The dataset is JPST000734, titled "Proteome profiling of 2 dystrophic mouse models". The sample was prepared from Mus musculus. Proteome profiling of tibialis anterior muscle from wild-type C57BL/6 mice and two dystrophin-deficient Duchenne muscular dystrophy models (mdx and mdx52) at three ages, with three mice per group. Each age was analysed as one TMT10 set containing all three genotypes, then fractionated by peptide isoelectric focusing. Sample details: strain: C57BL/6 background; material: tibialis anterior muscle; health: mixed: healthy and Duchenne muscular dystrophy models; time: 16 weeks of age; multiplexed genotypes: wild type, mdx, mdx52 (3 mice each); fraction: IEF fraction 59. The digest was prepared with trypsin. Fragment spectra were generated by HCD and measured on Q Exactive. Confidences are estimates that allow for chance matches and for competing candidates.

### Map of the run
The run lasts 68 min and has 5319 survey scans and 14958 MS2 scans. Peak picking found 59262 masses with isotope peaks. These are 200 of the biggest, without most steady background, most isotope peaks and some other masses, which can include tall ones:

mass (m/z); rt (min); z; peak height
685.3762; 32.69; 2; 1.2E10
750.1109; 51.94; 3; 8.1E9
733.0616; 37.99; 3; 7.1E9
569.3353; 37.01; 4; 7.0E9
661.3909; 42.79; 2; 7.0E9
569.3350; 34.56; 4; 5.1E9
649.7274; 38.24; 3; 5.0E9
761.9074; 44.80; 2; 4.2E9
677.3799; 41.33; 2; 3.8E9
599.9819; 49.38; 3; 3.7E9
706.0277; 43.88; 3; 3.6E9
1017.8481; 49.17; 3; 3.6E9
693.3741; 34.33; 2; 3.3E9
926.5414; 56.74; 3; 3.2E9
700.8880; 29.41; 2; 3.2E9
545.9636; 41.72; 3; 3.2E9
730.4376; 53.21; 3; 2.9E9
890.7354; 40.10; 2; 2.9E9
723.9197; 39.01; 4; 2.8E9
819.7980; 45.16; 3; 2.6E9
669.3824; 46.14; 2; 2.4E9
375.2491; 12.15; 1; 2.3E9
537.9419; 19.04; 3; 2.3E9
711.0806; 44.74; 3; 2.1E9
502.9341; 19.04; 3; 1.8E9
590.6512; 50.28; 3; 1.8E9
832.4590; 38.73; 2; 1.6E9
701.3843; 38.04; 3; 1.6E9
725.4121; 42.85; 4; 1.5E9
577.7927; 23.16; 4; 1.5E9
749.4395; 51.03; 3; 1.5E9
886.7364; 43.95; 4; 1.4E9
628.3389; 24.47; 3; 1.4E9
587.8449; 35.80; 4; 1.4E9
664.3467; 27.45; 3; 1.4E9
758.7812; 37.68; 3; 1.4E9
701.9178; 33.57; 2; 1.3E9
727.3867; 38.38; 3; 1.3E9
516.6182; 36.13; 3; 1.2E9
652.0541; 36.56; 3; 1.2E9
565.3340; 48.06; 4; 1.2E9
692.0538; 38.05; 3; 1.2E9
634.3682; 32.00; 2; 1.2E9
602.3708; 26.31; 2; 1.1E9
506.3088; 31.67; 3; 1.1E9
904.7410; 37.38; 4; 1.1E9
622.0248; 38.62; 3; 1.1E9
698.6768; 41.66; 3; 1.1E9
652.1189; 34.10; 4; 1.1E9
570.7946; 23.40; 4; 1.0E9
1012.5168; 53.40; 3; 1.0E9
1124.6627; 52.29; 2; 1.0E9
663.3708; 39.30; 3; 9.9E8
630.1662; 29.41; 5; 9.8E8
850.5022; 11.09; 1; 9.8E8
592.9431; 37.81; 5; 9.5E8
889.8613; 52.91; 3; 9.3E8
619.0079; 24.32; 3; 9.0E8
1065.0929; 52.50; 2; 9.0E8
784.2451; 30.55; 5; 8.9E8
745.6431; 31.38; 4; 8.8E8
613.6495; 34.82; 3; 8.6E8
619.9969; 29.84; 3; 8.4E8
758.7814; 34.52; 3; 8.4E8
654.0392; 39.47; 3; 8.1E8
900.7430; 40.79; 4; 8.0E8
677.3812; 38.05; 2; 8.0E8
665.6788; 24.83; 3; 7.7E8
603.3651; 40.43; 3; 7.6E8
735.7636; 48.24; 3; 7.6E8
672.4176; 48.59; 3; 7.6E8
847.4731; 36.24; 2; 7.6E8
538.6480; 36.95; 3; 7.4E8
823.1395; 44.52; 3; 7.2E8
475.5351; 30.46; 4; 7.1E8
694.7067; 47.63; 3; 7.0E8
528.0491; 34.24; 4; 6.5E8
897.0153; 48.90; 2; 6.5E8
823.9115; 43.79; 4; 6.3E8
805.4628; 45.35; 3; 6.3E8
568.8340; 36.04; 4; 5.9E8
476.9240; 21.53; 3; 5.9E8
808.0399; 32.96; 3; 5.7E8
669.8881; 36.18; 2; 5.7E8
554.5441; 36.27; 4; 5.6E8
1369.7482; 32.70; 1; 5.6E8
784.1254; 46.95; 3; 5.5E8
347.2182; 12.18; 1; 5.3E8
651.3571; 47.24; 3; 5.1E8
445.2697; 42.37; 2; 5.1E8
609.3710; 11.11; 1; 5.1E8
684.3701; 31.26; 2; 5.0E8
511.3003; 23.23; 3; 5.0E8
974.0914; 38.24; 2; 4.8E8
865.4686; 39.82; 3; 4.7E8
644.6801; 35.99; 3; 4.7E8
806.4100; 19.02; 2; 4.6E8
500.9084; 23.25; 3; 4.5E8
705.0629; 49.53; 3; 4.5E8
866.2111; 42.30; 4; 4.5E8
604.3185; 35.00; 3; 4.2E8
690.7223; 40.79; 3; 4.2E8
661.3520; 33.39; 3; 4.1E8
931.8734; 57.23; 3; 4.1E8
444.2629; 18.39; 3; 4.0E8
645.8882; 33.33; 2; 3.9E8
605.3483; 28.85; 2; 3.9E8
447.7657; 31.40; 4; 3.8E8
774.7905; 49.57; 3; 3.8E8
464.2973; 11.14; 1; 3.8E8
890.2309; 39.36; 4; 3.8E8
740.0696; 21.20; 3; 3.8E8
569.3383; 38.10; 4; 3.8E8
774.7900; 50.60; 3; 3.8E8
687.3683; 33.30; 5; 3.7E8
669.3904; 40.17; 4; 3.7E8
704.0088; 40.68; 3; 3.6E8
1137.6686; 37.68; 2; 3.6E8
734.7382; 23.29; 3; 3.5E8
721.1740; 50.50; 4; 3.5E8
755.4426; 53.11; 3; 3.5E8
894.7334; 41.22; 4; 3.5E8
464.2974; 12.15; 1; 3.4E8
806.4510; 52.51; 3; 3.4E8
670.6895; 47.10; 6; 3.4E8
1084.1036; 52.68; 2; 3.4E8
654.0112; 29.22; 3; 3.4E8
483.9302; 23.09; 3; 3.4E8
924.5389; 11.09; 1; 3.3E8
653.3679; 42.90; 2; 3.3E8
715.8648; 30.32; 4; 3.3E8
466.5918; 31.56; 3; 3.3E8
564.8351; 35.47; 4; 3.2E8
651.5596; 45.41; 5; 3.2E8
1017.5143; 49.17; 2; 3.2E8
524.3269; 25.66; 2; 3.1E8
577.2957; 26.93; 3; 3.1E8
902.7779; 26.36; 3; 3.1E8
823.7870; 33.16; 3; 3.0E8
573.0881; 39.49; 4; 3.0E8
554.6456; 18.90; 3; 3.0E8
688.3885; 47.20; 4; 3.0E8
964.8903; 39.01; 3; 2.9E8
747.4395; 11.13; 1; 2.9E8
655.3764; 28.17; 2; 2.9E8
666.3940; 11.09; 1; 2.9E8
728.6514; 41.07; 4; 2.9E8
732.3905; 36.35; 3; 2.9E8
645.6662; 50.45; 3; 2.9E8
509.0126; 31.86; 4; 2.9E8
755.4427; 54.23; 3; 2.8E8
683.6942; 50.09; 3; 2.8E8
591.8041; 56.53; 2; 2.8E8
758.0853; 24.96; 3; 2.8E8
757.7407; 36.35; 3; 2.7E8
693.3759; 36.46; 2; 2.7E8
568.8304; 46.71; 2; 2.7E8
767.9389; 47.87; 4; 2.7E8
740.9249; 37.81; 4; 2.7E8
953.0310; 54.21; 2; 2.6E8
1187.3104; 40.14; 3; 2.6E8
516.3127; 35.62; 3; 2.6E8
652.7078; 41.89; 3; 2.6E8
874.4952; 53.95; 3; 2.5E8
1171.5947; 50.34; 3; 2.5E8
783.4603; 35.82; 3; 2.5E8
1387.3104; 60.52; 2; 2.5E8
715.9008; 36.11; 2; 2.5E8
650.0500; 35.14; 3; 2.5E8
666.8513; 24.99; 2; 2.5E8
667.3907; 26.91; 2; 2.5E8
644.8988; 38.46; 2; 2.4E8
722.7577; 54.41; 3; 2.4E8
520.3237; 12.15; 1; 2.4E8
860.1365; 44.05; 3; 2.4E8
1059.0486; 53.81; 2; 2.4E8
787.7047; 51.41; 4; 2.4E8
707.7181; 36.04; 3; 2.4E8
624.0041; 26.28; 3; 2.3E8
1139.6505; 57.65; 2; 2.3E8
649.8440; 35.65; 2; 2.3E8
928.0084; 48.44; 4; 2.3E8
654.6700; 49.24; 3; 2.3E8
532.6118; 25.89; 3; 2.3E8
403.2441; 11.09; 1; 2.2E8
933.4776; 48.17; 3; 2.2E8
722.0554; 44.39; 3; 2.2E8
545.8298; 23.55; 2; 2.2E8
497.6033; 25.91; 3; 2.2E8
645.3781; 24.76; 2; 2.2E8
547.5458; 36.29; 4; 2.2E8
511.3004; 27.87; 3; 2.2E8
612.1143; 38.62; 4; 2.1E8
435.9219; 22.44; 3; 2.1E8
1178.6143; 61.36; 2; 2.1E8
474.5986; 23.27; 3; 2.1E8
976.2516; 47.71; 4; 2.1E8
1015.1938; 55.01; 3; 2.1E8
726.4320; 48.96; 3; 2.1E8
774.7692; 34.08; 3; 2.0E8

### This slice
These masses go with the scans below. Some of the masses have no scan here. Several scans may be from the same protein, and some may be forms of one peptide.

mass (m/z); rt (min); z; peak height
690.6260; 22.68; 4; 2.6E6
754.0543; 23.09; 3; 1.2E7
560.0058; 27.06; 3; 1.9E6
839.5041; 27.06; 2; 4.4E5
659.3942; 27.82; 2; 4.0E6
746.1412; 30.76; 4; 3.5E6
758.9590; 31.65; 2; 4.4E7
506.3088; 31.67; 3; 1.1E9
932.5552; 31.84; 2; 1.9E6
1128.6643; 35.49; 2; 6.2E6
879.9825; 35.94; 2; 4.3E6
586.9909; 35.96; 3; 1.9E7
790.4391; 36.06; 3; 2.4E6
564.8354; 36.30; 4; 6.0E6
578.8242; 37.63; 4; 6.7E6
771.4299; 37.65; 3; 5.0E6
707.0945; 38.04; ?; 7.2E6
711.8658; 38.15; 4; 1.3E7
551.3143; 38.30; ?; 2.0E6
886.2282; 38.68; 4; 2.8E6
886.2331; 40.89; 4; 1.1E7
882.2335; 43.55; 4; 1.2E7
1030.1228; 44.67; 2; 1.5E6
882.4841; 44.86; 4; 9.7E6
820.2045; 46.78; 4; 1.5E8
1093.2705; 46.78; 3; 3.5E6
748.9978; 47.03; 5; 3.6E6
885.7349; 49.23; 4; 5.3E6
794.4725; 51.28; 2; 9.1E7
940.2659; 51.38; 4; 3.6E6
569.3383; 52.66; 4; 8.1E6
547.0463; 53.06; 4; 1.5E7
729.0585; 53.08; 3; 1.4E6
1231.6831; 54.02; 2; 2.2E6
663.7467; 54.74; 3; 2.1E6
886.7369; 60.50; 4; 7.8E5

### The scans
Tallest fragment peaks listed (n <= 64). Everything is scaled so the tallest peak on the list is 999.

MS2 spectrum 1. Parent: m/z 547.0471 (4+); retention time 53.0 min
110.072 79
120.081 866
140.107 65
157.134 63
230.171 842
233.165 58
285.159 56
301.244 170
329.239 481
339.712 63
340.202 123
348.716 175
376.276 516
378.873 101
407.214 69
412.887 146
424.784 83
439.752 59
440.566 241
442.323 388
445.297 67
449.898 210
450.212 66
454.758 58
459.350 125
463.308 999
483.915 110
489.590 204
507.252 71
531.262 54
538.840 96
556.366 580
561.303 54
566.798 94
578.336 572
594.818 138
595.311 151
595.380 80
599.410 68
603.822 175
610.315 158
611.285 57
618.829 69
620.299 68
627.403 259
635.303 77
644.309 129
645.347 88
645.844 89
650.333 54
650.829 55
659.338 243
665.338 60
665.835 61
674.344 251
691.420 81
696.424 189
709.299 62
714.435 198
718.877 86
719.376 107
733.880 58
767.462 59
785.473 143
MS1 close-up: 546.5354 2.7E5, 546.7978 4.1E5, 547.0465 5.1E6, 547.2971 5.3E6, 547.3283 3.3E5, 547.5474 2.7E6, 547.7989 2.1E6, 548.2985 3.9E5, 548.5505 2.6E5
Suggested sequence: (+229.16)-VLNASAIPEGQFIDSK(+229.16) + a potassium ion in place of a proton (+37.956 Da) (site open)
Match confidence: 0.90
Lower-ranked matches: nothing close
Peak labels:
376.276 y1
463.308 y2
578.336 y3
691.420 y4
644.309 y9(2+)
329.239 b1
442.323 b2
556.366 b3
627.403 b4
714.435 b5
785.473 b6
445.297 y2-H2O
561.303 y3-NH3
635.303 y9-H2O(2+)
696.424 b5-H2O
767.462 b6-H2O
301.244 a1
599.410 a4
120.081 F immonium
230.171 intact tag

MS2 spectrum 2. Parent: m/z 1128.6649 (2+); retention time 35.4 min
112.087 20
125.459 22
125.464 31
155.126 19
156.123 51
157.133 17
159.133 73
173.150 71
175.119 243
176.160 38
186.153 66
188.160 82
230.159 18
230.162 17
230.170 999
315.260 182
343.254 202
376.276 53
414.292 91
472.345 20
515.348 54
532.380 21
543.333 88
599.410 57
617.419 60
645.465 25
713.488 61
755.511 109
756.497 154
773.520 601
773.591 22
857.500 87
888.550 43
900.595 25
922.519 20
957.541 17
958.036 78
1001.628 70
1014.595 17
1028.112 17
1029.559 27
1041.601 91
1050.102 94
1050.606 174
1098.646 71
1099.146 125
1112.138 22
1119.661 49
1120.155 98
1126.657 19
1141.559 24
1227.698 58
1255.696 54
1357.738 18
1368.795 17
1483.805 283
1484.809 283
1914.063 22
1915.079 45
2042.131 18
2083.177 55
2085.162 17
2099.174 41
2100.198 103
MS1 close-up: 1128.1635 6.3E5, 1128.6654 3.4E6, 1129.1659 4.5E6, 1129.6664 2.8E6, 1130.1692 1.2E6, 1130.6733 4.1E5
Suggested sequence: (+229.16)-IAEK(+229.16)D(-18.01)EEIDQLK(+229.16)R
Match confidence: 0.75
Lower-ranked matches: (+229.16)-IAEK(+229.16)DE(-18.01)EIDQLK(+229.16)R, 0.10
These differ only in where the modification sits.
Peak labels under the best match:
175.119 y1
532.380 y2
645.465 y3
773.520 y4
888.550 y5
1001.628 y6
857.500 y10(2+)
1914.063 y12
957.541 y12(2+)
343.254 b1
414.292 b2
543.333 b3
900.595 b4
1126.657 b6
1255.696 b7
1368.795 b8
1483.805 b9
1041.601 b12(2+)
755.511 y4-H2O
756.497 y4-NH3
315.260 a1
1227.698 a7
1119.661 precursor-H2O(2+)
1120.155 precursor-NH3(2+)
599.410 internal QLK(+229.16)
112.087 R-NH3 immonium
230.170 intact tag
1484.809 b9 13C
1915.079 y12 13C

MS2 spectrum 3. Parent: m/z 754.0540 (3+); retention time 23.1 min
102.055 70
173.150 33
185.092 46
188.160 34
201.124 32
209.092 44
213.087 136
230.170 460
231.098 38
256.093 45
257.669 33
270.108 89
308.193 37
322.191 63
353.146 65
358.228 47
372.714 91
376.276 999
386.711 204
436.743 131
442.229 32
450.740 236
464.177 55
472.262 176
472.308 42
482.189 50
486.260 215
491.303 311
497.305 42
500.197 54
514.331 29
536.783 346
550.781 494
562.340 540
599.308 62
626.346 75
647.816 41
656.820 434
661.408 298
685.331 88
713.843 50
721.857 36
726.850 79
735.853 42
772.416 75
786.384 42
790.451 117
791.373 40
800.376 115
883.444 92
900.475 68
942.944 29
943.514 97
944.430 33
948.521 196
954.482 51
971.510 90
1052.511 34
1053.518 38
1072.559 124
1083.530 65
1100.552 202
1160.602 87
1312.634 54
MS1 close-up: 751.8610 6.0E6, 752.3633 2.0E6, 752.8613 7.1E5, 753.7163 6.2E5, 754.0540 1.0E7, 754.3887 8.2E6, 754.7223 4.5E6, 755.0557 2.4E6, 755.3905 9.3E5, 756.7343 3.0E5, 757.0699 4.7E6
Suggested sequence: (+229.16)-QREEQAEPDGTEVADK(+229.16)
Match confidence: 0.99
Lower-ranked matches: nothing close
Peak labels:
376.276 y1
491.303 y2
562.340 y3
661.408 y4
790.451 y5
948.521 y7
1160.602 y9
358.228 b1
514.331 b2
257.669 b2(2+)
322.191 b3(2+)
772.416 b4
386.711 b4(2+)
900.475 b5
450.740 b5(2+)
971.510 b6
486.260 b6(2+)
1100.552 b7
550.781 b7(2+)
599.308 b8(2+)
1312.634 b9
656.820 b9(2+)
685.331 b10(2+)
735.853 b11(2+)
800.376 b12(2+)
942.944 b15(2+)
497.305 b2-NH3
626.346 b3-NH3
883.444 b5-NH3
442.229 b5-NH3(2+)
954.482 b6-NH3
1083.530 b7-NH3
647.816 b9-H2O(2+)
726.850 b11-H2O(2+)
791.373 b12-H2O(2+)
943.514 a6
1072.559 a7
185.092 internal PD-CO
213.087 internal PD
231.098 internal TE
270.108 internal PDG
500.197 internal PDGTE
102.055 E immonium
230.170 intact tag

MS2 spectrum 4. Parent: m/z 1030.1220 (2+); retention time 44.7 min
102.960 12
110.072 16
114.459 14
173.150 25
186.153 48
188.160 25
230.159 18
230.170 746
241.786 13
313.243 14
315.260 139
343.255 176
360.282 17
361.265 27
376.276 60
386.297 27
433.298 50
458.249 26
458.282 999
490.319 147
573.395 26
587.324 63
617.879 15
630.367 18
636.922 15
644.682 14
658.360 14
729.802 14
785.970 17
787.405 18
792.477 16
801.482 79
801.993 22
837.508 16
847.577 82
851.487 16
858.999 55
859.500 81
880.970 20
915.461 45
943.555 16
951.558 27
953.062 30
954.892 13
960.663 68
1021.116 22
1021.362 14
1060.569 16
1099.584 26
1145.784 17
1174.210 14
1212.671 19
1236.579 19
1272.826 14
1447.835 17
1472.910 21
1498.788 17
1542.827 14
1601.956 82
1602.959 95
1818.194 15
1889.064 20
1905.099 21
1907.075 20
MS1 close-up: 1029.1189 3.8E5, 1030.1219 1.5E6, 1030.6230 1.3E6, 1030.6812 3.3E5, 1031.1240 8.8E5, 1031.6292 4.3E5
Suggested sequence: (+229.16)-LDEAEQLALK(+229.16)GGK(+229.16)
Match confidence: 0.50
Lower-ranked matches: (+229.16)-LDEAEQIALK(+229.16)GGK(+229.16), 0.50
The sequence fits with Ile and with Leu.
Peak labels under the best match:
376.276 y1
433.298 y2
490.319 y3
847.577 y4
960.663 y5
636.922 y8(2+)
1472.910 y10
1601.956 y11
801.482 y11(2+)
858.999 y12(2+)
343.255 b1
458.282 b2
587.324 b3
658.360 b4
787.405 b5
915.461 b6
1099.584 b8
1212.671 b9
792.477 y11-H2O(2+)
315.260 a1
630.367 a4
1021.116 precursor-H2O(2+)
230.170 intact tag
859.500 y12(2+) 13C
1602.959 y11 13C

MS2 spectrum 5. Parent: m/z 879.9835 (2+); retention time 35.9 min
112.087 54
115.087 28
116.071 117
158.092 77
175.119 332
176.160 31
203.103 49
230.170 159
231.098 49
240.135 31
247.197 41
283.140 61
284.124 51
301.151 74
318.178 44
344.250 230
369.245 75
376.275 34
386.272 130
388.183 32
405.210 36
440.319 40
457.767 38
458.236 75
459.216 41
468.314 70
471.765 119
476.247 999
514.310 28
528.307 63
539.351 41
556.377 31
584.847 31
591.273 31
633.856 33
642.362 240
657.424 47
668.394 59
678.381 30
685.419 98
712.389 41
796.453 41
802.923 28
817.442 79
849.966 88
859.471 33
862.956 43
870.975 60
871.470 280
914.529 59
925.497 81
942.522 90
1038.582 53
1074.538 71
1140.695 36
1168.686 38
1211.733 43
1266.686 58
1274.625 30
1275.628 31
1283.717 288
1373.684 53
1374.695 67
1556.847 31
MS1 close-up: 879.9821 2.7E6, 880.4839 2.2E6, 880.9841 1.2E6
Suggested sequence: (+229.16)-RVAEQELLDASE(+14.02)R
Match confidence: 0.90
Lower-ranked matches: nothing close
Peak labels:
175.119 y1
318.178 y2
405.210 y3
476.247 y4
591.273 y5
817.442 y7
1074.538 y9
1274.625 y11
1373.684 y12
386.272 b1
556.377 b3
685.419 b4
942.522 b6
471.765 b6(2+)
528.307 b7(2+)
1168.686 b8
584.847 b8(2+)
1283.717 b9
642.362 b9(2+)
158.092 y1-NH3
301.151 y2-NH3
388.183 y3-NH3
458.236 y4-H2O
459.216 y4-NH3
468.314 b2-NH3
539.351 b3-NH3
668.394 b4-NH3
796.453 b5-NH3
925.497 b6-NH3
1038.582 b7-NH3
1266.686 b9-NH3
712.389 b11-H2O(2+)
657.424 a4
914.529 a6
1140.695 a8
870.975 precursor-H2O(2+)
871.470 precursor-NH3(2+)
203.103 internal SE(+14.02)-CO
231.098 internal SE(+14.02)
112.087 R-NH3 immonium
230.170 intact tag
1275.628 y11 13C
1374.695 y12 13C

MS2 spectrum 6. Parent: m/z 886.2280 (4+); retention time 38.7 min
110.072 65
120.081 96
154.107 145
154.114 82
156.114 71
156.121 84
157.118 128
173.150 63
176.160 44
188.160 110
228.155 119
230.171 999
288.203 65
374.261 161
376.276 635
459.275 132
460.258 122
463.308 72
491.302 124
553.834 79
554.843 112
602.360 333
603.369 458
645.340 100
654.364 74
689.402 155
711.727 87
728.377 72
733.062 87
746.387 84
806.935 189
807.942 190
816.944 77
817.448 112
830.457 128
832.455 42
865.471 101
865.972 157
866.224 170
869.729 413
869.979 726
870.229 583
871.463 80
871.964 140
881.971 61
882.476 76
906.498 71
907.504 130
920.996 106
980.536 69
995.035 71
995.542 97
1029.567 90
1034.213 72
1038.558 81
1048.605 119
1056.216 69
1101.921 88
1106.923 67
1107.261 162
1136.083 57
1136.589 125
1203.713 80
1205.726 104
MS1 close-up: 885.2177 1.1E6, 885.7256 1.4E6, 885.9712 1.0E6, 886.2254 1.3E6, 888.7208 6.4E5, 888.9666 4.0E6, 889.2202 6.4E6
Suggested sequence: (+229.16)-TEGGATVTVK(+229.16)DD(-18.01)QVFSM(+15.99)NPPK(+229.16)YDK(+229.16)
Match confidence: 0.40
Lower-ranked matches: (+229.16)-TEGGATVTVK(+229.16)D(-18.01)DQVFSM(+15.99)NPPK(+229.16)YDK(+229.16), 0.35; (+229.16)-TEGGATVT(-18.01)VK(+229.16)DDQVFSM(+15.99)NPPK(+229.16)YDK(+229.16), 0.05
These differ only in where the modification sits.
Peak labels under the best match:
376.276 y1
491.302 y2
654.364 y3
554.843 y5(2+)
1205.726 y6
603.369 y6(2+)
460.258 b2
645.340 b5
746.387 b6
807.942 b12(2+)
871.964 b13(2+)
995.035 b15(2+)
1038.558 b16(2+)
1056.216 b23(3+)
728.377 b6-H2O
870.229 precursor-CH4SO(4+)
881.971 precursor-NH3(4+)
830.457 internal PPK(+229.16)YD
120.081 F immonium
230.171 intact tag
995.542 b15(2+) 13C

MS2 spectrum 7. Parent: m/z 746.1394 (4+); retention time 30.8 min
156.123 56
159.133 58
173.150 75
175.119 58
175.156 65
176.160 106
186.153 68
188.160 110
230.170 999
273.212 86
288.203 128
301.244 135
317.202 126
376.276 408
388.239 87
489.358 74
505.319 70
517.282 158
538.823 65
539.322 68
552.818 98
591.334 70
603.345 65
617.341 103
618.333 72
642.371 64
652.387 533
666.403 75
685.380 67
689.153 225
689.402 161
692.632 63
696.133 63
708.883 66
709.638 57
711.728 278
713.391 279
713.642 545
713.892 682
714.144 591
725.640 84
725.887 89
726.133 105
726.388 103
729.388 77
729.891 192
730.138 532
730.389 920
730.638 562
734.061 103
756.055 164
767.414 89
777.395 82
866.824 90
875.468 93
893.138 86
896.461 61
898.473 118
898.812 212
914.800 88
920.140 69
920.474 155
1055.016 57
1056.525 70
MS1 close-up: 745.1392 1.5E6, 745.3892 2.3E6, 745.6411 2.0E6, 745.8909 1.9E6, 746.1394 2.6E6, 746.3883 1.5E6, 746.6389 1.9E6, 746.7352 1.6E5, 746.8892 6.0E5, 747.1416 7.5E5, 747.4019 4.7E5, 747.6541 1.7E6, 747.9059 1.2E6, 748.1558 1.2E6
Suggested sequence: (+229.16)-SAETEK(+229.16)EM(+15.99)ANM(+31.99)K(+229.16)EDFEK(+229.16)
Match confidence: 0.90
Lower-ranked matches: nothing close
Peak labels:
376.276 y1
505.319 y2
652.387 y3
767.414 y4
896.461 y5
708.883 y7(2+)
317.202 b1
388.239 b2
517.282 b3
618.333 b4
552.818 b6(2+)
617.341 b7(2+)
777.395 b14(3+)
730.138 precursor-CH4SO(4+)
230.170 intact tag
730.389 precursor-CH4SO(4+) 13C
730.638 precursor-CH4SO(4+) 13C2

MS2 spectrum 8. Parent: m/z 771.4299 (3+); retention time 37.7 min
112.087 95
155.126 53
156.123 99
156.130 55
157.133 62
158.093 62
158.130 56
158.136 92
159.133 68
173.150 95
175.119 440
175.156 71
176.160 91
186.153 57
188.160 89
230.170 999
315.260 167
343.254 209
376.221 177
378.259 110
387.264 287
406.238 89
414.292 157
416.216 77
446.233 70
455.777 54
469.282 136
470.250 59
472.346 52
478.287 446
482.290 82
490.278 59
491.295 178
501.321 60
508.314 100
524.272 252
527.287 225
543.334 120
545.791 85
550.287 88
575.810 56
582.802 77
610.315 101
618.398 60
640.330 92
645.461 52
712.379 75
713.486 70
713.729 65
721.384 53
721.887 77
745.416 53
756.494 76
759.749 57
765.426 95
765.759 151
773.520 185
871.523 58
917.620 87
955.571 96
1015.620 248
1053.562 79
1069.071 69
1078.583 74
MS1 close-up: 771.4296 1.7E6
Suggested sequence: (+229.16)-IAEK(+229.16)DEEIDQLK(+229.16)R with a calcium ion in place of two protons (+37.947 Da); the site is not settled
Match confidence: 0.90
Lower-ranked matches: nothing close
Peak labels:
175.119 y1
645.461 y3
773.520 y4
387.264 y4(2+)
501.321 y6(2+)
343.254 b1
414.292 b2
543.334 b3
1015.620 b5
508.314 b5(2+)
158.093 y1-NH3
756.494 y4-NH3
871.523 y5-NH3
575.810 y7-H2O(2+)
640.330 y8-H2O(2+)
315.260 a1
765.426 precursor-H2O(3+)
765.759 precursor-NH3(3+)
112.087 R-NH3 immonium
230.170 intact tag

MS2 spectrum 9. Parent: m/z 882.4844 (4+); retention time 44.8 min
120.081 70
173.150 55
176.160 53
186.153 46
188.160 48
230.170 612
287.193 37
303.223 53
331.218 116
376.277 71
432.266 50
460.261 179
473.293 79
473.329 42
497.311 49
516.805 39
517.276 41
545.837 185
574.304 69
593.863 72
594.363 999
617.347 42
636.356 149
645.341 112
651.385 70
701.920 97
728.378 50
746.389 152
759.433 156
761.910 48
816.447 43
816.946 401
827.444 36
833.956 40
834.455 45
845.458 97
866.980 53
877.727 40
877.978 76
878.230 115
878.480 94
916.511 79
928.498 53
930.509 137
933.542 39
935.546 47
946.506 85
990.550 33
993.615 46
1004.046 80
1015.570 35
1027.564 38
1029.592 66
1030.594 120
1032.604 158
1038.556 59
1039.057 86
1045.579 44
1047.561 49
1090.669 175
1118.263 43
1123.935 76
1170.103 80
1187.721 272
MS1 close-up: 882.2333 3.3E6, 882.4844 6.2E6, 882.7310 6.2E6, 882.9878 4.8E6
Suggested sequence: (+229.16)-TEGGATVTVK(+229.16)DDQVFSMN(-17.03)PPK(+229.16)YDK(+229.16)
Match confidence: 0.35
Lower-ranked matches: nothing close
Peak labels:
376.277 y1
834.455 y10(2+)
331.218 b1
460.261 b2
574.304 b4
645.341 b5
746.389 b6
845.458 b7
946.506 b8
1045.579 b9
701.920 b10(2+)
759.433 b11(2+)
816.946 b12(2+)
930.509 b14(2+)
1004.046 b15(2+)
1047.561 b16(2+)
473.293 y2-H2O
636.356 y3-H2O
993.615 y4-H2O
497.311 y4-H2O(2+)
1090.669 y5-H2O
545.837 y5-H2O(2+)
1187.721 y6-H2O
594.363 y6-H2O(2+)
728.378 b6-H2O
827.444 b7-H2O
928.498 b8-H2O
1027.564 b9-H2O
1038.556 b16-H2O(2+)
1039.057 b16-NH3(2+)
303.223 a1
432.266 a2
617.347 a5
877.978 precursor-H2O(4+)
878.230 precursor-NH3(4+)
120.081 F immonium
230.170 intact tag
878.480 precursor-NH3(4+) 13C

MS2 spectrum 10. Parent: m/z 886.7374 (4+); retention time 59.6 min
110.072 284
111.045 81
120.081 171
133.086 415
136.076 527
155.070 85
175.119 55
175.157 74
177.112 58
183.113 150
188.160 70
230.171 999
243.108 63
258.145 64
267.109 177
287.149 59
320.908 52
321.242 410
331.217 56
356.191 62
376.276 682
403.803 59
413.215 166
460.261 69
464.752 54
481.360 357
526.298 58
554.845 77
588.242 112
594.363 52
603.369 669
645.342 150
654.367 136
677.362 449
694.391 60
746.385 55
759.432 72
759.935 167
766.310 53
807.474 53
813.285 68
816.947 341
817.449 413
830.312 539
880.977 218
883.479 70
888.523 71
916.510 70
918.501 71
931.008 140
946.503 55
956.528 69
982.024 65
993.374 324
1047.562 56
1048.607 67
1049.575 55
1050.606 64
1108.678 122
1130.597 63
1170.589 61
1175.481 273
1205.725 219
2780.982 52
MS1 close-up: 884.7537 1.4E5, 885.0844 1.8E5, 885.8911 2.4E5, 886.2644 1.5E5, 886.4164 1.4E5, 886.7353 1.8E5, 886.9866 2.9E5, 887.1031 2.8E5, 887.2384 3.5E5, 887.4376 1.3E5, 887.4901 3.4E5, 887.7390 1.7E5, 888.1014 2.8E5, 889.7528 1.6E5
Suggested sequence: (+229.16)-TEGGATVTVK(+229.16)DDQVFSMNPPK(+229.16)YDK(+229.16)
Match confidence: 0.99
Lower-ranked matches: nothing close
Peak labels:
376.276 y1
654.367 y3
1108.678 y5
554.845 y5(2+)
1205.725 y6
603.369 y6(2+)
956.528 y12(2+)
331.217 b1
460.261 b2
645.342 b5
746.385 b6
946.503 b8
759.432 b11(2+)
816.947 b12(2+)
880.977 b13(2+)
1047.562 b16(2+)
594.363 y6-H2O(2+)
120.081 F immonium
136.076 Y immonium
230.171 intact tag
817.449 b12(2+) 13C

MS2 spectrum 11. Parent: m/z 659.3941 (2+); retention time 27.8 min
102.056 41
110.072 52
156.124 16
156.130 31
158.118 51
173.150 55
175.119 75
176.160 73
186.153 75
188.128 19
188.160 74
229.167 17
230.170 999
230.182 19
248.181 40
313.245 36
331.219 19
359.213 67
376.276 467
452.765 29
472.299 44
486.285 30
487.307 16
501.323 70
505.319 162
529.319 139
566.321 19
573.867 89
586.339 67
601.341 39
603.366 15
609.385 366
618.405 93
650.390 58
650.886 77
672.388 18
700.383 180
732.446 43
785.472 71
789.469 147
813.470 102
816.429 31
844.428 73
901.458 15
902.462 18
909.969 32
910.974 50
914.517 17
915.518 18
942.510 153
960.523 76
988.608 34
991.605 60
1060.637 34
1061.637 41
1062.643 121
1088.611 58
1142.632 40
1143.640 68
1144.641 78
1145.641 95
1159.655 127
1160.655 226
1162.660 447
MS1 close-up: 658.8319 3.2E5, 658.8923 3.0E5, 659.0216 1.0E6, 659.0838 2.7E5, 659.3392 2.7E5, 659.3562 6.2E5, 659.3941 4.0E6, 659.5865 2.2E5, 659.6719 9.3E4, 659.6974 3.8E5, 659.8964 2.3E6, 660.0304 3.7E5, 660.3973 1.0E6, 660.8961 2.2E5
Suggested sequence: (+229.16)-AK(+100.02)GNLEK(+229.16)
Match confidence: 0.90
Lower-ranked matches: nothing close
Peak labels:
376.276 y1
505.319 y2
618.405 y3
732.446 y4
789.469 y5
529.319 b2
586.339 b3
700.383 b4
813.470 b5
942.510 b6
487.307 y2-H2O
501.323 a2
672.388 a4
785.472 a5
914.517 a6
650.390 precursor-H2O(2+)
650.886 precursor-NH3(2+)
102.056 E immonium
230.170 intact tag
915.518 a6 13C

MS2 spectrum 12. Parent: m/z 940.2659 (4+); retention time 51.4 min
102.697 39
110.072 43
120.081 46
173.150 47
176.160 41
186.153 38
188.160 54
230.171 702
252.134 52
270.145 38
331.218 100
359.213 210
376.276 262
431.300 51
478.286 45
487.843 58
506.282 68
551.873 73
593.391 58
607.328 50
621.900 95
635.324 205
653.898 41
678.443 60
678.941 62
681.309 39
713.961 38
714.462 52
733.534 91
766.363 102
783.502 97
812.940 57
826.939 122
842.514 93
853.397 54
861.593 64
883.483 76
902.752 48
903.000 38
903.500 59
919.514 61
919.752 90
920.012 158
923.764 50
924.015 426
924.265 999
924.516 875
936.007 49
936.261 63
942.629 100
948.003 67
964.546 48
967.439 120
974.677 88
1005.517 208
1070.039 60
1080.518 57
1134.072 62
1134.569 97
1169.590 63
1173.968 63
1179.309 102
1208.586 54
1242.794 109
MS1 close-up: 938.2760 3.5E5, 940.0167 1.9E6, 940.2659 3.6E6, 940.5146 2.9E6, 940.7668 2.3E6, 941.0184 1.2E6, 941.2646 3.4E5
Suggested sequence: (+229.16)-EFEMSNLQSK(+229.16)IEDEQALGM(+15.99)QLQK(+229.16)K(+229.16) picked at isotope +1
Match confidence: 0.99
Lower-ranked matches: nothing close
Peak labels:
376.276 y1
733.534 y2
861.593 y3
431.300 y3(2+)
974.677 y4
487.843 y4(2+)
551.873 y5(2+)
653.898 y7(2+)
359.213 b1
506.282 b2
635.324 b3
766.363 b4
853.397 b5
967.439 b6
1080.518 b7
1208.586 b8
826.939 b10(2+)
883.483 b11(2+)
948.003 b12(2+)
1005.517 b13(2+)
1070.039 b14(2+)
1134.072 b15(2+)
1169.590 b16(2+)
1242.794 y7-CH4SO
621.900 y7-CH4SO(2+)
331.218 a1
478.286 a2
607.328 a3
924.015 precursor-CH4SO(4+)
120.081 F immonium
230.171 intact tag
924.265 precursor-CH4SO(4+) 13C
924.516 precursor-CH4SO(4+) 13C2
1134.569 b15(2+) 13C

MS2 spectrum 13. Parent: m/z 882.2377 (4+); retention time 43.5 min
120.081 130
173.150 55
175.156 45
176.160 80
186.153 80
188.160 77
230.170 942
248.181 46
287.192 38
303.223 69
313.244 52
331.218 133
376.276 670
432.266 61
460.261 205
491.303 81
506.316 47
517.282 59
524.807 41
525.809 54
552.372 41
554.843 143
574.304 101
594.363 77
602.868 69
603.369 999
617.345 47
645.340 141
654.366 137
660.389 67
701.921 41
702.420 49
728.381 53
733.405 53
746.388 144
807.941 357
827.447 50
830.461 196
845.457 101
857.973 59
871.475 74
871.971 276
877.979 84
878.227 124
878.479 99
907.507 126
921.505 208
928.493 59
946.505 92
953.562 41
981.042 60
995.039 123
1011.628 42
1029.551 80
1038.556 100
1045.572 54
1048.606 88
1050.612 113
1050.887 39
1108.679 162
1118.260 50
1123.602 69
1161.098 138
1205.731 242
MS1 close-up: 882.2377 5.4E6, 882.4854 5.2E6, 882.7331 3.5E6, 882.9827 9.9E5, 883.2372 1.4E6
Suggested sequence: no reliable match

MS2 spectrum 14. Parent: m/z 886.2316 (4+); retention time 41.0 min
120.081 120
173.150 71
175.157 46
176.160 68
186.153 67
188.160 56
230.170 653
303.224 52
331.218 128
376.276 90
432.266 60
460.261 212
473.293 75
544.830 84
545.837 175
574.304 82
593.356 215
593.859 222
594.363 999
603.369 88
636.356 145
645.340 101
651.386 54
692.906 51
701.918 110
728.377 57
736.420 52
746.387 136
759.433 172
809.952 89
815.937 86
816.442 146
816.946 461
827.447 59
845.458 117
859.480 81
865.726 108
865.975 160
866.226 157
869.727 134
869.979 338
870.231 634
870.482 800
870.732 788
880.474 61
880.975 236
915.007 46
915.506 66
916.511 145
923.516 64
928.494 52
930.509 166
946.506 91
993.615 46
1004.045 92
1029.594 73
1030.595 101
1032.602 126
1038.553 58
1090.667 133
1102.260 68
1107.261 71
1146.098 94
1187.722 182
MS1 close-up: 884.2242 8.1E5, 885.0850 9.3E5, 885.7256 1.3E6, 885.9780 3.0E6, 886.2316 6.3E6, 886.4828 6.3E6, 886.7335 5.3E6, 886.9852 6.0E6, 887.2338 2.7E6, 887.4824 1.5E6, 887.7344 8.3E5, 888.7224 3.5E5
Compared with scan 10, the neutral mass is about 2.02 Da lighter. Recurring here: scan 10's b2, b5, b6, b8, b11(2+), b12(2+), b13(2+) and y1.
Suggested sequence: (+229.16)-TEGGATVTVK(+229.16)DDQVFSM(+15.99)NPPK(+229.16)YD(-18.01)K(+229.16)
Match confidence: 0.90
Lower-ranked matches: nothing close
Peak labels:
376.276 y1
473.293 y2
636.356 y3
993.615 y4
1090.667 y5
545.837 y5(2+)
1187.722 y6
594.363 y6(2+)
651.386 y7(2+)
331.218 b1
460.261 b2
574.304 b4
645.340 b5
746.387 b6
845.458 b7
946.506 b8
701.918 b10(2+)
759.433 b11(2+)
816.946 b12(2+)
880.975 b13(2+)
930.509 b14(2+)
1004.045 b15(2+)
728.377 b6-H2O
827.447 b7-H2O
928.494 b8-H2O
1038.553 b16-H2O(2+)
303.224 a1
432.266 a2
870.231 precursor-CH4SO(4+)
120.081 F immonium
230.170 intact tag
870.482 precursor-CH4SO(4+) 13C
870.732 precursor-CH4SO(4+) 13C2

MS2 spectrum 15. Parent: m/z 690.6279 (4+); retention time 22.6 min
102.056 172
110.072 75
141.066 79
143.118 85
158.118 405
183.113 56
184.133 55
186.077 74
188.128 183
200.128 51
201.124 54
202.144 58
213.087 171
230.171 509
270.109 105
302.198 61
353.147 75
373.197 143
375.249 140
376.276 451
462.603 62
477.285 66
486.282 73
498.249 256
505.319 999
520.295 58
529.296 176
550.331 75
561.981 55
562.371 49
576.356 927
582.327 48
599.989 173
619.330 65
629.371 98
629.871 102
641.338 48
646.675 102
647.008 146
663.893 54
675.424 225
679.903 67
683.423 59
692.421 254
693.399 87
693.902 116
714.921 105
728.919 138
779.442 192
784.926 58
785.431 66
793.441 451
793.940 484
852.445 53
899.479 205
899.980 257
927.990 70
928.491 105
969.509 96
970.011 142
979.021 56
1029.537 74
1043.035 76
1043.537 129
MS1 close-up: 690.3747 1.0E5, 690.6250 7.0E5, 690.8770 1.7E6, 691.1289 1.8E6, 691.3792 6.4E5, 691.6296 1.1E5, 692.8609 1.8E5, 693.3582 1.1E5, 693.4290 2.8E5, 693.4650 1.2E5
Suggested sequence: no confident match

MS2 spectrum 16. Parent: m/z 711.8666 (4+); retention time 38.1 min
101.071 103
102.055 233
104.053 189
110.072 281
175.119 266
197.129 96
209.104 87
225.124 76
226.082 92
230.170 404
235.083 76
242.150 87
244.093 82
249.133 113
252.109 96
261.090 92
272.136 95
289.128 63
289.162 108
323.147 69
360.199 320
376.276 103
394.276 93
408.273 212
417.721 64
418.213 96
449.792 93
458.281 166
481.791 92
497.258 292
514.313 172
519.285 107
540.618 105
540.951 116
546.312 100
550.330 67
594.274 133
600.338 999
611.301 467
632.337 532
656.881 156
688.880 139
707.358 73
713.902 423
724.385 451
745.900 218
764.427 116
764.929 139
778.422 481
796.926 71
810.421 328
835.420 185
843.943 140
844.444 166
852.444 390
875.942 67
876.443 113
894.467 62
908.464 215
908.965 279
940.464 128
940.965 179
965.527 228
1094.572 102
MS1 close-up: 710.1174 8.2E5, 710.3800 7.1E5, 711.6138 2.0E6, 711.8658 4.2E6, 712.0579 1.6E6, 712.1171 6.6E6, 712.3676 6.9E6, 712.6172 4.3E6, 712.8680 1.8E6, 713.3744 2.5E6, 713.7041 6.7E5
Suggested sequence: (+229.16)-K(+100.02)K(+229.16)M(+15.99)EGDLNEMEIQLNHANR
Match confidence: 0.90
Lower-ranked matches: nothing close
Peak labels:
175.119 y1
289.162 y2
360.199 y3
497.258 y4
249.133 y4(2+)
611.301 y5
724.385 y6
852.444 y7
965.527 y8
1094.572 y9
458.281 b1
408.273 b2(2+)
481.791 b3(2+)
546.312 b4(2+)
632.337 b6(2+)
688.880 b7(2+)
745.900 b8(2+)
810.421 b9(2+)
540.618 b9(3+)
875.942 b10(2+)
940.464 b11(2+)
272.136 y2-NH3
594.274 y5-NH3
835.420 y7-NH3
418.213 y7-NH3(2+)
707.358 precursor-H2O(4+)
209.104 internal HA
226.082 internal NE-H2O
242.150 internal IQ
244.093 internal NE
252.109 internal NH
261.090 internal EM
323.147 internal NHA
101.071 Q immonium
102.055 E immonium
104.053 M immonium
110.072 H immonium
230.170 intact tag
540.951 b9(3+) 13C
876.443 b10(2+) 13C
940.965 b11(2+) 13C

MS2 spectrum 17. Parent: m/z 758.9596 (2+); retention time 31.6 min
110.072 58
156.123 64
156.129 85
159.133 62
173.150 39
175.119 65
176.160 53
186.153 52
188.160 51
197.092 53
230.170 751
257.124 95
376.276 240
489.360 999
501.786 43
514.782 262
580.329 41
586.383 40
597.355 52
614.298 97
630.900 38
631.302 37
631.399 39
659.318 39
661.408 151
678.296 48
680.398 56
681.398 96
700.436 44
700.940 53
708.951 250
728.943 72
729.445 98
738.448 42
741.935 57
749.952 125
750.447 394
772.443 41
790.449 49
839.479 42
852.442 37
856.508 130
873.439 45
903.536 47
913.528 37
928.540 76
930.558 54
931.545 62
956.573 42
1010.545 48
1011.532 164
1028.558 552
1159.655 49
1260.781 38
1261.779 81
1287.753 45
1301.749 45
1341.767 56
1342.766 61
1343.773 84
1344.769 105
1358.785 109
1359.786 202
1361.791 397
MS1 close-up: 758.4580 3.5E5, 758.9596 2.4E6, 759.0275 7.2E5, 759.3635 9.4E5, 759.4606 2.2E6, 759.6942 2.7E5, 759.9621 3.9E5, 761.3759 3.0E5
Suggested sequence: (+229.16)-RK(+100.02)LEGDLK(+229.16)
Match confidence: 0.90
Lower-ranked matches: nothing close
Peak labels:
376.276 y1
489.360 y2
661.408 y4
790.449 y5
903.536 y6
856.508 b4
913.528 b5
1028.558 b6
514.782 b6(2+)
772.443 y5-H2O
597.355 b2-NH3
839.479 b4-NH3
1010.545 b6-H2O
1011.532 b6-NH3
586.383 a2
749.952 precursor-H2O(2+)
750.447 precursor-NH3(2+)
230.170 intact tag

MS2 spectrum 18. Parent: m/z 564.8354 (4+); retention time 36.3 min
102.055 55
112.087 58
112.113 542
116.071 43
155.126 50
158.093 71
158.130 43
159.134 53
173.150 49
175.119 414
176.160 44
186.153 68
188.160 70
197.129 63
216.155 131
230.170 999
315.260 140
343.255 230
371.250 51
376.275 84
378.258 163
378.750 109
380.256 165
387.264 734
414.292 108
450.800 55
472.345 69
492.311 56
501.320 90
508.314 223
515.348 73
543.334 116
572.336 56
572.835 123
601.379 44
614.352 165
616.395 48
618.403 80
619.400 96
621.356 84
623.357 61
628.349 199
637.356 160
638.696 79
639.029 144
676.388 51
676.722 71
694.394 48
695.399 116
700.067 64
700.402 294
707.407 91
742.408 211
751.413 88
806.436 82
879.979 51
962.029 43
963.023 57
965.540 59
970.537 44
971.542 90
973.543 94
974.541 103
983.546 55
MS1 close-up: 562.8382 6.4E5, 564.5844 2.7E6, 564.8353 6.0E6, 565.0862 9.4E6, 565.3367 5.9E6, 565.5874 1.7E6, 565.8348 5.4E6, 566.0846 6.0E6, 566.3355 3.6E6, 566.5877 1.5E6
Compared with scan 8, this peptide measures about 55.96 Da lighter. Shared peaks include scan 8's b1, b2, b3, b5(2+), y1 and y4(2+).
Suggested sequence: (+229.16)-IAEK(+229.16)DEEID(-18.01)QLK(+229.16)R
Match confidence: 0.70
Lower-ranked matches: (+229.16)-IAEK(+229.16)DEE(-18.01)IDQLK(+229.16)R, 0.15
These differ only in where the modification sits.
Peak labels under the best match:
175.119 y1
387.264 y4(2+)
492.311 y6(2+)
621.356 y8(2+)
638.696 y12(3+)
343.255 b1
414.292 b2
543.334 b3
450.800 b4(2+)
508.314 b5(2+)
572.835 b6(2+)
637.356 b7(2+)
742.408 b9(2+)
806.436 b10(2+)
158.093 y1-NH3
378.750 y4-NH3(2+)
628.349 b7-H2O(2+)
315.260 a1
102.055 E immonium
112.087 R-NH3 immonium
230.170 intact tag
639.029 y12(3+) 13C

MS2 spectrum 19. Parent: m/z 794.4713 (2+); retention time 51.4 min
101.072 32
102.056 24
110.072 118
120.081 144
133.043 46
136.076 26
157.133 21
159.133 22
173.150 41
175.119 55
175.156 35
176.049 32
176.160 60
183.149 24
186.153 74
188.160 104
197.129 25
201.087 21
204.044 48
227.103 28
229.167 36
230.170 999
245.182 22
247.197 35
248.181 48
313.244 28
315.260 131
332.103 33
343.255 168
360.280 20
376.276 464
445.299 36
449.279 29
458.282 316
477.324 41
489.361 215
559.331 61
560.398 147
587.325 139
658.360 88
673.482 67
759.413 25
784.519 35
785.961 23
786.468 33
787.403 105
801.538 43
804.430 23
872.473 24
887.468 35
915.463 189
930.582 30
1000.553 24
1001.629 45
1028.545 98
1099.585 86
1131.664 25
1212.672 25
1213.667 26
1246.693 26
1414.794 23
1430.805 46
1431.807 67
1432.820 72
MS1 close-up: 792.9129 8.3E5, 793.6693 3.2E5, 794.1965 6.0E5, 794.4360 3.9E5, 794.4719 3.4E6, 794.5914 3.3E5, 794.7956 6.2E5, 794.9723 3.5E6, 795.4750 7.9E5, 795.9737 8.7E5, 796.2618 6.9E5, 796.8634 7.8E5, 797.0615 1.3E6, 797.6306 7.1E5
Suggested sequence: (+229.16)-LDEAEQLALK(+229.16)
Match confidence: 0.50
Lower-ranked matches: (+229.16)-LDEAEQIALK(+229.16), 0.50
The sequence fits with Ile and with Leu.
Peak labels under the best match:
376.276 y1
489.361 y2
560.398 y3
673.482 y4
801.538 y5
930.582 y6
1001.629 y7
343.255 b1
458.282 b2
587.325 b3
658.360 b4
787.403 b5
915.463 b6
1028.545 b7
1099.585 b8
1212.672 b9
784.519 y5-NH3
315.260 a1
559.331 a3
759.413 a5
887.468 a6
1000.553 a7
785.961 precursor-NH3(2+)
201.087 internal EA
101.072 Q immonium
102.056 E immonium
230.170 intact tag
786.468 precursor-NH3(2+) 13C
1213.667 b9 13C

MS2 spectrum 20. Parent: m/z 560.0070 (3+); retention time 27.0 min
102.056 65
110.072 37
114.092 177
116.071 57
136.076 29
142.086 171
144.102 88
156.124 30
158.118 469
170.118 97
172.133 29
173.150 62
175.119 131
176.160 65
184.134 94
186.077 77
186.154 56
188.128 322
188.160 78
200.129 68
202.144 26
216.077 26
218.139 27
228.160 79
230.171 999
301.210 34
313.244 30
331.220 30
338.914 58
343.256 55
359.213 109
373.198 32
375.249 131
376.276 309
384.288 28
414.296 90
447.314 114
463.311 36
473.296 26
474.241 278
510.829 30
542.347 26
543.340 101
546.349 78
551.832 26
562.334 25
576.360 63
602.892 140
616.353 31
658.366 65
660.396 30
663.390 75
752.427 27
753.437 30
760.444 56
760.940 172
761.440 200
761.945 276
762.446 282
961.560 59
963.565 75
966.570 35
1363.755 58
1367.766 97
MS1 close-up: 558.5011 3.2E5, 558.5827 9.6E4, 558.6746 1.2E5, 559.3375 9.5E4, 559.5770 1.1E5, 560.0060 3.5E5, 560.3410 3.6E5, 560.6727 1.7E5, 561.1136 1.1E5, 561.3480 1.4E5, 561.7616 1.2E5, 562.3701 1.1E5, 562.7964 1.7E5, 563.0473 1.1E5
Suggested sequence: (+229.16)-EDLAK(+229.16)SEAK(+229.16)
Match confidence: 0.98
Lower-ranked matches: nothing close
Peak labels:
376.276 y1
447.314 y2
576.360 y3
663.390 y4
510.829 y5(2+)
546.349 y6(2+)
602.892 y7(2+)
660.396 y8(2+)
359.213 b1
474.241 b2
658.366 b4
551.832 b6(2+)
616.353 b7(2+)
331.220 a1
102.056 E immonium
230.171 intact tag

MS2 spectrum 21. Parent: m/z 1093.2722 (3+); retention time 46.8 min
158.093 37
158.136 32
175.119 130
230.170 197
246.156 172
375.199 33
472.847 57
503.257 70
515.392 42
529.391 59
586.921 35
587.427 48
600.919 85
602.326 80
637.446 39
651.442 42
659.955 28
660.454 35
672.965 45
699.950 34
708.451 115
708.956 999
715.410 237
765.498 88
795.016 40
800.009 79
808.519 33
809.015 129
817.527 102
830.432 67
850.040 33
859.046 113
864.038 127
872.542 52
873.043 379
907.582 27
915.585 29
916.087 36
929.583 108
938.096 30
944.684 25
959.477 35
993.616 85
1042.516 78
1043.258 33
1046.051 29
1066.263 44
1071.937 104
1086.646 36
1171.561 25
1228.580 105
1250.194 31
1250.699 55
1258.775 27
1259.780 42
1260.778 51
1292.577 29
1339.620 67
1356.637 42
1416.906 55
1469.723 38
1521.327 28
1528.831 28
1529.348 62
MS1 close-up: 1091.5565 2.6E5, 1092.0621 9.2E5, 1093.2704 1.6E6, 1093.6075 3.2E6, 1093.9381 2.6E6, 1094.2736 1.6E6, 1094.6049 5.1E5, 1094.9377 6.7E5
Suggested sequence: (+229.16)-K(+229.16)K(+229.16)LE(+14.02)TDISQIQGEM(+15.99)EDIVQEAR
Match confidence: 0.90
Lower-ranked matches: nothing close
Peak labels:
175.119 y1
246.156 y2
375.199 y3
503.257 y4
602.326 y5
715.410 y6
830.432 y7
959.477 y8
1292.577 y11
587.427 b1
944.684 b2
472.847 b2(2+)
529.391 b3(2+)
600.919 b4(2+)
651.442 b5(2+)
1416.906 b6
708.956 b6(2+)
765.498 b7(2+)
809.015 b8(2+)
873.043 b9(2+)
929.583 b10(2+)
993.616 b11(2+)
1086.646 b13(2+)
158.093 y1-NH3
1042.516 y9-CH4SO
1171.561 y10-CH4SO
1228.580 y11-CH4SO
1356.637 y12-CH4SO
1469.723 y13-CH4SO
699.950 b6-H2O(2+)
800.009 b8-H2O(2+)
864.038 b9-H2O(2+)
1071.937 precursor-CH4SO(3+)
230.170 intact tag

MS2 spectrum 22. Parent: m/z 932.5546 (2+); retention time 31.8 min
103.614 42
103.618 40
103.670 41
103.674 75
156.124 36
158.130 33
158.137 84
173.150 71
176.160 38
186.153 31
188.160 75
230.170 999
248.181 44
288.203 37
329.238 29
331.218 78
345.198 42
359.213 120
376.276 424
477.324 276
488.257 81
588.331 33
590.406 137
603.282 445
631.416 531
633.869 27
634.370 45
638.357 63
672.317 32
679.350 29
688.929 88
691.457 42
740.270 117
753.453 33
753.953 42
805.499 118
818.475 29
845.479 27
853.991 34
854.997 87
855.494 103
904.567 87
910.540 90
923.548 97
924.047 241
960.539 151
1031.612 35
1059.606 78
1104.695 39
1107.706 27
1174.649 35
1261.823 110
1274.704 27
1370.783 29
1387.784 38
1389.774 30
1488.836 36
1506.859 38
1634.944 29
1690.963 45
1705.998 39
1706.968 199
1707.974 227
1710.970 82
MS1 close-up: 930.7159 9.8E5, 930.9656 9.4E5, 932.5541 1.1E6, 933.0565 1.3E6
Suggested sequence: (+229.16)-EEDK(+229.16)VNTLTK(+229.16)
Match confidence: 0.99
Lower-ranked matches: nothing close
Peak labels:
376.276 y1
477.324 y2
590.406 y3
691.457 y4
805.499 y5
904.567 y6
1261.823 y7
631.416 y7(2+)
688.929 y8(2+)
753.453 y9(2+)
359.213 b1
488.257 b2
603.282 b3
960.539 b4
1059.606 b5
1274.704 b7
1387.784 b8
1488.836 b9
331.218 a1
1031.612 a5
923.548 precursor-H2O(2+)
924.047 precursor-NH3(2+)
230.170 intact tag
753.953 y9(2+) 13C

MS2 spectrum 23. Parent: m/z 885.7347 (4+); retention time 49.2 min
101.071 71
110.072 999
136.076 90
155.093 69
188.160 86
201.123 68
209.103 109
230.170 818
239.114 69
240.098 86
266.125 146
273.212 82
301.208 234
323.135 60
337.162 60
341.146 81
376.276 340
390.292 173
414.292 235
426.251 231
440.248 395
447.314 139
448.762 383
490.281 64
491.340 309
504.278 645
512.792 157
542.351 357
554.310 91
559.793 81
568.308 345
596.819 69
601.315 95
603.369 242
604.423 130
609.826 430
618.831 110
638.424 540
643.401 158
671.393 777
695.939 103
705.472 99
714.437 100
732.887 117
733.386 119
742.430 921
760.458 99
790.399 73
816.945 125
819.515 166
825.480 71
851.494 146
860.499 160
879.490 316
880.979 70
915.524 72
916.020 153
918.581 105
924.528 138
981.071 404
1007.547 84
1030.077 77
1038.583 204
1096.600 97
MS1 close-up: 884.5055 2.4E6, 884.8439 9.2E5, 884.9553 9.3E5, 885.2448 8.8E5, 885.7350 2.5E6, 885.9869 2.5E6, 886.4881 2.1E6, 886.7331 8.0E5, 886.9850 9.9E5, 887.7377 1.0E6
Suggested sequence: unknown

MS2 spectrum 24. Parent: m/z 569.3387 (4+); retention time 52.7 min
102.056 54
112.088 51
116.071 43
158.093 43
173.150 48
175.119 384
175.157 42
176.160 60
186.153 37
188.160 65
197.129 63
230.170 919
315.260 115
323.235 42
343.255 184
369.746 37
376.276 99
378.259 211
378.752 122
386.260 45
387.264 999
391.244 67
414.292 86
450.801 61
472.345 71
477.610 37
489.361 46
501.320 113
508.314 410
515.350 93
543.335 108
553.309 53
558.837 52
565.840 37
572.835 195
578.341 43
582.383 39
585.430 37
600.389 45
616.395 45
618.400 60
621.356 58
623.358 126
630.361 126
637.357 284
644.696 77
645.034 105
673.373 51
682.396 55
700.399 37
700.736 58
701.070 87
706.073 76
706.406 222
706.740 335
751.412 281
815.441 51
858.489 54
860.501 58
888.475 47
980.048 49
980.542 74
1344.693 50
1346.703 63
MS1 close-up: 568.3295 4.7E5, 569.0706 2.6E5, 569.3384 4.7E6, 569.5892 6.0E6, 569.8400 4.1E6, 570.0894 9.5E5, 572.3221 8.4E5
Compared with scan 8, the neutral mass is about 37.94 Da lighter. Shared peaks include scan 8's b1, b2, b3, b5(2+), y1, y4(2+) and y6(2+).
Suggested sequence: (+229.16)-IAEK(+229.16)DEEIDQLK(+229.16)R
Match confidence: 0.99
Lower-ranked matches: nothing close
Peak labels:
175.119 y1
323.235 y3(2+)
387.264 y4(2+)
501.320 y6(2+)
565.840 y7(2+)
630.361 y8(2+)
644.696 y12(3+)
343.255 b1
414.292 b2
543.335 b3
450.801 b4(2+)
508.314 b5(2+)
572.835 b6(2+)
637.357 b7(2+)
751.412 b9(2+)
815.441 b10(2+)
158.093 y1-NH3
515.350 y2-NH3
378.752 y4-NH3(2+)
621.356 y8-H2O(2+)
315.260 a1
673.373 internal AEK(+229.16)D
102.056 E immonium
112.088 R-NH3 immonium
230.170 intact tag
645.034 y12(3+) 13C

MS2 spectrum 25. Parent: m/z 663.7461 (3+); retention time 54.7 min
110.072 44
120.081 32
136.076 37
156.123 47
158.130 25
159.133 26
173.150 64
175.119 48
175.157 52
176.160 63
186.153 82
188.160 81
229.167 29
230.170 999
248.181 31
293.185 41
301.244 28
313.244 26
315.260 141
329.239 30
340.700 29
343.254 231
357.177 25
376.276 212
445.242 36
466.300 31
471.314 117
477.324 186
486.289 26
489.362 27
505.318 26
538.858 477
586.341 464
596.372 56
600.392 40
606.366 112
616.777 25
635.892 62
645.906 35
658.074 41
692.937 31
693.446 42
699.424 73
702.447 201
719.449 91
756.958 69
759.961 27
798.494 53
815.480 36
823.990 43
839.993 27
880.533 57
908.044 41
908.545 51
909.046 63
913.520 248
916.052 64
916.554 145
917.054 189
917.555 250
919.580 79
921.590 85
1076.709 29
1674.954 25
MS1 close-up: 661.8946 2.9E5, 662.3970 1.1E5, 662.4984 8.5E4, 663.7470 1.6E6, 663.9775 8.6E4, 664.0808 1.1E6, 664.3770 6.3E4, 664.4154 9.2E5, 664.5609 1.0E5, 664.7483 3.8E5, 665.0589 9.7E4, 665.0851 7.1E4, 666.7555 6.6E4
Suggested sequence: (+229.16)-LQDLVDK(+229.16)LQ(+0.98)TK(+229.16)
Match confidence: 0.99
Lower-ranked matches: nothing close
Peak labels:
376.276 y1
477.324 y2
606.366 y3
719.449 y4
1076.709 y5
538.858 y5(2+)
596.372 y6(2+)
645.906 y7(2+)
702.447 y8(2+)
759.961 y9(2+)
823.990 y10(2+)
343.254 b1
471.314 b2
586.341 b3
699.424 b4
798.494 b5
913.520 b6
635.892 b7(2+)
756.958 b9(2+)
693.446 y8-H2O(2+)
815.480 y10-NH3(2+)
315.260 a1
658.074 precursor-NH3(3+)
357.177 internal QDL
600.392 internal K(+229.16)LQ(+0.98)
230.170 intact tag

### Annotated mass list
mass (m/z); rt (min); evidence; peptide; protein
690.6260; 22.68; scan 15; no label; -
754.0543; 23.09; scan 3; (+229.16)-QREEQAEPDGTEVADK(+229.16); Myh4 (or a close relative)
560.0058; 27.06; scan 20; (+229.16)-EDLAK(+229.16)SEAK(+229.16); Myh4
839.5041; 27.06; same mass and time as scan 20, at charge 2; (+229.16)-EDLAK(+229.16)SEAK(+229.16); Myh4
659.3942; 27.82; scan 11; (+229.16)-AK(+100.02)GNLEK(+229.16); Myh4 (or a close relative)
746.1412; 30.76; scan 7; (+229.16)-SAETEK(+229.16)EM(+15.99)ANM(+31.99)K(+229.16)EDFEK(+229.16); Myh4
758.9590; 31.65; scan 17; (+229.16)-RK(+100.02)LEGDLK(+229.16); Myh4 (or a close relative)
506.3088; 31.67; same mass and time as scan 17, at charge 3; (+229.16)-RK(+100.02)LEGDLK(+229.16); Myh4 (or a close relative)
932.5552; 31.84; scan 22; (+229.16)-EEDK(+229.16)VNTLTK(+229.16); Myh4 (or a close relative)
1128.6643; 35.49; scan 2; (+229.16)-IAEK(+229.16)D(-18.01)EEIDQLK(+229.16)R (site uncertain); Myh4 (or a close relative)
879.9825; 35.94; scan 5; (+229.16)-RVAEQELLDASE(+14.02)R; Myh4
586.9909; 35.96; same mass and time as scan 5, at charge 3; (+229.16)-RVAEQELLDASE(+14.02)R; Myh4
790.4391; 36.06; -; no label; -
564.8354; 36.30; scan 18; (+229.16)-IAEK(+229.16)DEEID(-18.01)QLK(+229.16)R (site uncertain); Myh4 (or a close relative)
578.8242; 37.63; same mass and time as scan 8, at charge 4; (+229.16)-IAEK(+229.16)DEEIDQLK(+229.16)R + a calcium ion in place of two protons (+37.947 Da) (site open); Myh4 (or a close relative)
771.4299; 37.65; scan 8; (+229.16)-IAEK(+229.16)DEEIDQLK(+229.16)R, carrying a calcium ion in place of two protons (+37.947 Da) at an undetermined site; Myh4 (or a close relative)
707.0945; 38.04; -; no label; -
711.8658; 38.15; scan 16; (+229.16)-K(+100.02)K(+229.16)M(+15.99)EGDLNEMEIQLNHANR; Myh4 (or a close relative)
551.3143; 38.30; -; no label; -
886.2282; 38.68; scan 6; (+229.16)-TEGGATVTVK(+229.16)DD(-18.01)QVFSM(+15.99)NPPK(+229.16)YDK(+229.16) (site uncertain); Myh4
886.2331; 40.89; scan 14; (+229.16)-TEGGATVTVK(+229.16)DDQVFSM(+15.99)NPPK(+229.16)YD(-18.01)K(+229.16); Myh4
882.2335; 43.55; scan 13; no label; -
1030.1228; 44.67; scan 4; (+229.16)-LDEAEQLALK(+229.16)GGK(+229.16) (I or L uncertain); Myh4 (or a close relative)
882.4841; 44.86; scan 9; (+229.16)-TEGGATVTVK(+229.16)DDQVFSMN(-17.03)PPK(+229.16)YDK(+229.16) (only a guess); Myh4, if the peptide is right
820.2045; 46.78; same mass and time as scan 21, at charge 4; (+229.16)-K(+229.16)K(+229.16)LE(+14.02)TDISQIQGEM(+15.99)EDIVQEAR; Myh4 (or a close relative)
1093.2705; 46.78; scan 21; (+229.16)-K(+229.16)K(+229.16)LE(+14.02)TDISQIQGEM(+15.99)EDIVQEAR; Myh4 (or a close relative)
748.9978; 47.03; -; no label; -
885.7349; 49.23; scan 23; no label; -
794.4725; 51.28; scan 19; (+229.16)-LDEAEQLALK(+229.16) (I or L uncertain); Myh4 (or a close relative)
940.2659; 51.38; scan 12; (+229.16)-EFEMSNLQSK(+229.16)IEDEQALGM(+15.99)QLQK(+229.16)K(+229.16) picked at isotope +1; Myh4 (or a close relative)
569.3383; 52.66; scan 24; (+229.16)-IAEK(+229.16)DEEIDQLK(+229.16)R; Myh4 (or a close relative)
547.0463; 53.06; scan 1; (+229.16)-VLNASAIPEGQFIDSK(+229.16) and a potassium ion in place of a proton (+37.956 Da), position not fixed by the fragments; Myh4 (or a close relative)
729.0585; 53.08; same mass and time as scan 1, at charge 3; (+229.16)-VLNASAIPEGQFIDSK(+229.16) and a potassium ion in place of a proton (+37.956 Da), position not fixed by the fragments; Myh4 (or a close relative)
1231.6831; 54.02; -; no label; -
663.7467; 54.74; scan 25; (+229.16)-LQDLVDK(+229.16)LQ(+0.98)TK(+229.16); Myh4
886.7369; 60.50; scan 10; (+229.16)-TEGGATVTVK(+229.16)DDQVFSMNPPK(+229.16)YDK(+229.16); Myh4

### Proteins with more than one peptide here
- Scans 1, 2, 3, 4, 5, 6, 7, 8, 10, 11, 12, 14, 16, 17, 18, 19, 20, 21, 22, 24 and 25: 16 peptides of Myosin-4 (Myh4, Q5SX39). These scans cover residues 64-87, 371-386, 728-743, 846-862, 865-873, 1017-1026, 1057-1064, 1088-1111, 1245-1251, 1580-1592, 1620-1638, 1704-1716, 1732-1753, 1801-1813 and 1868-1878 of its 1939 residues. 11 of the peptides could also come from a close relative. Scan 9 may belong here too.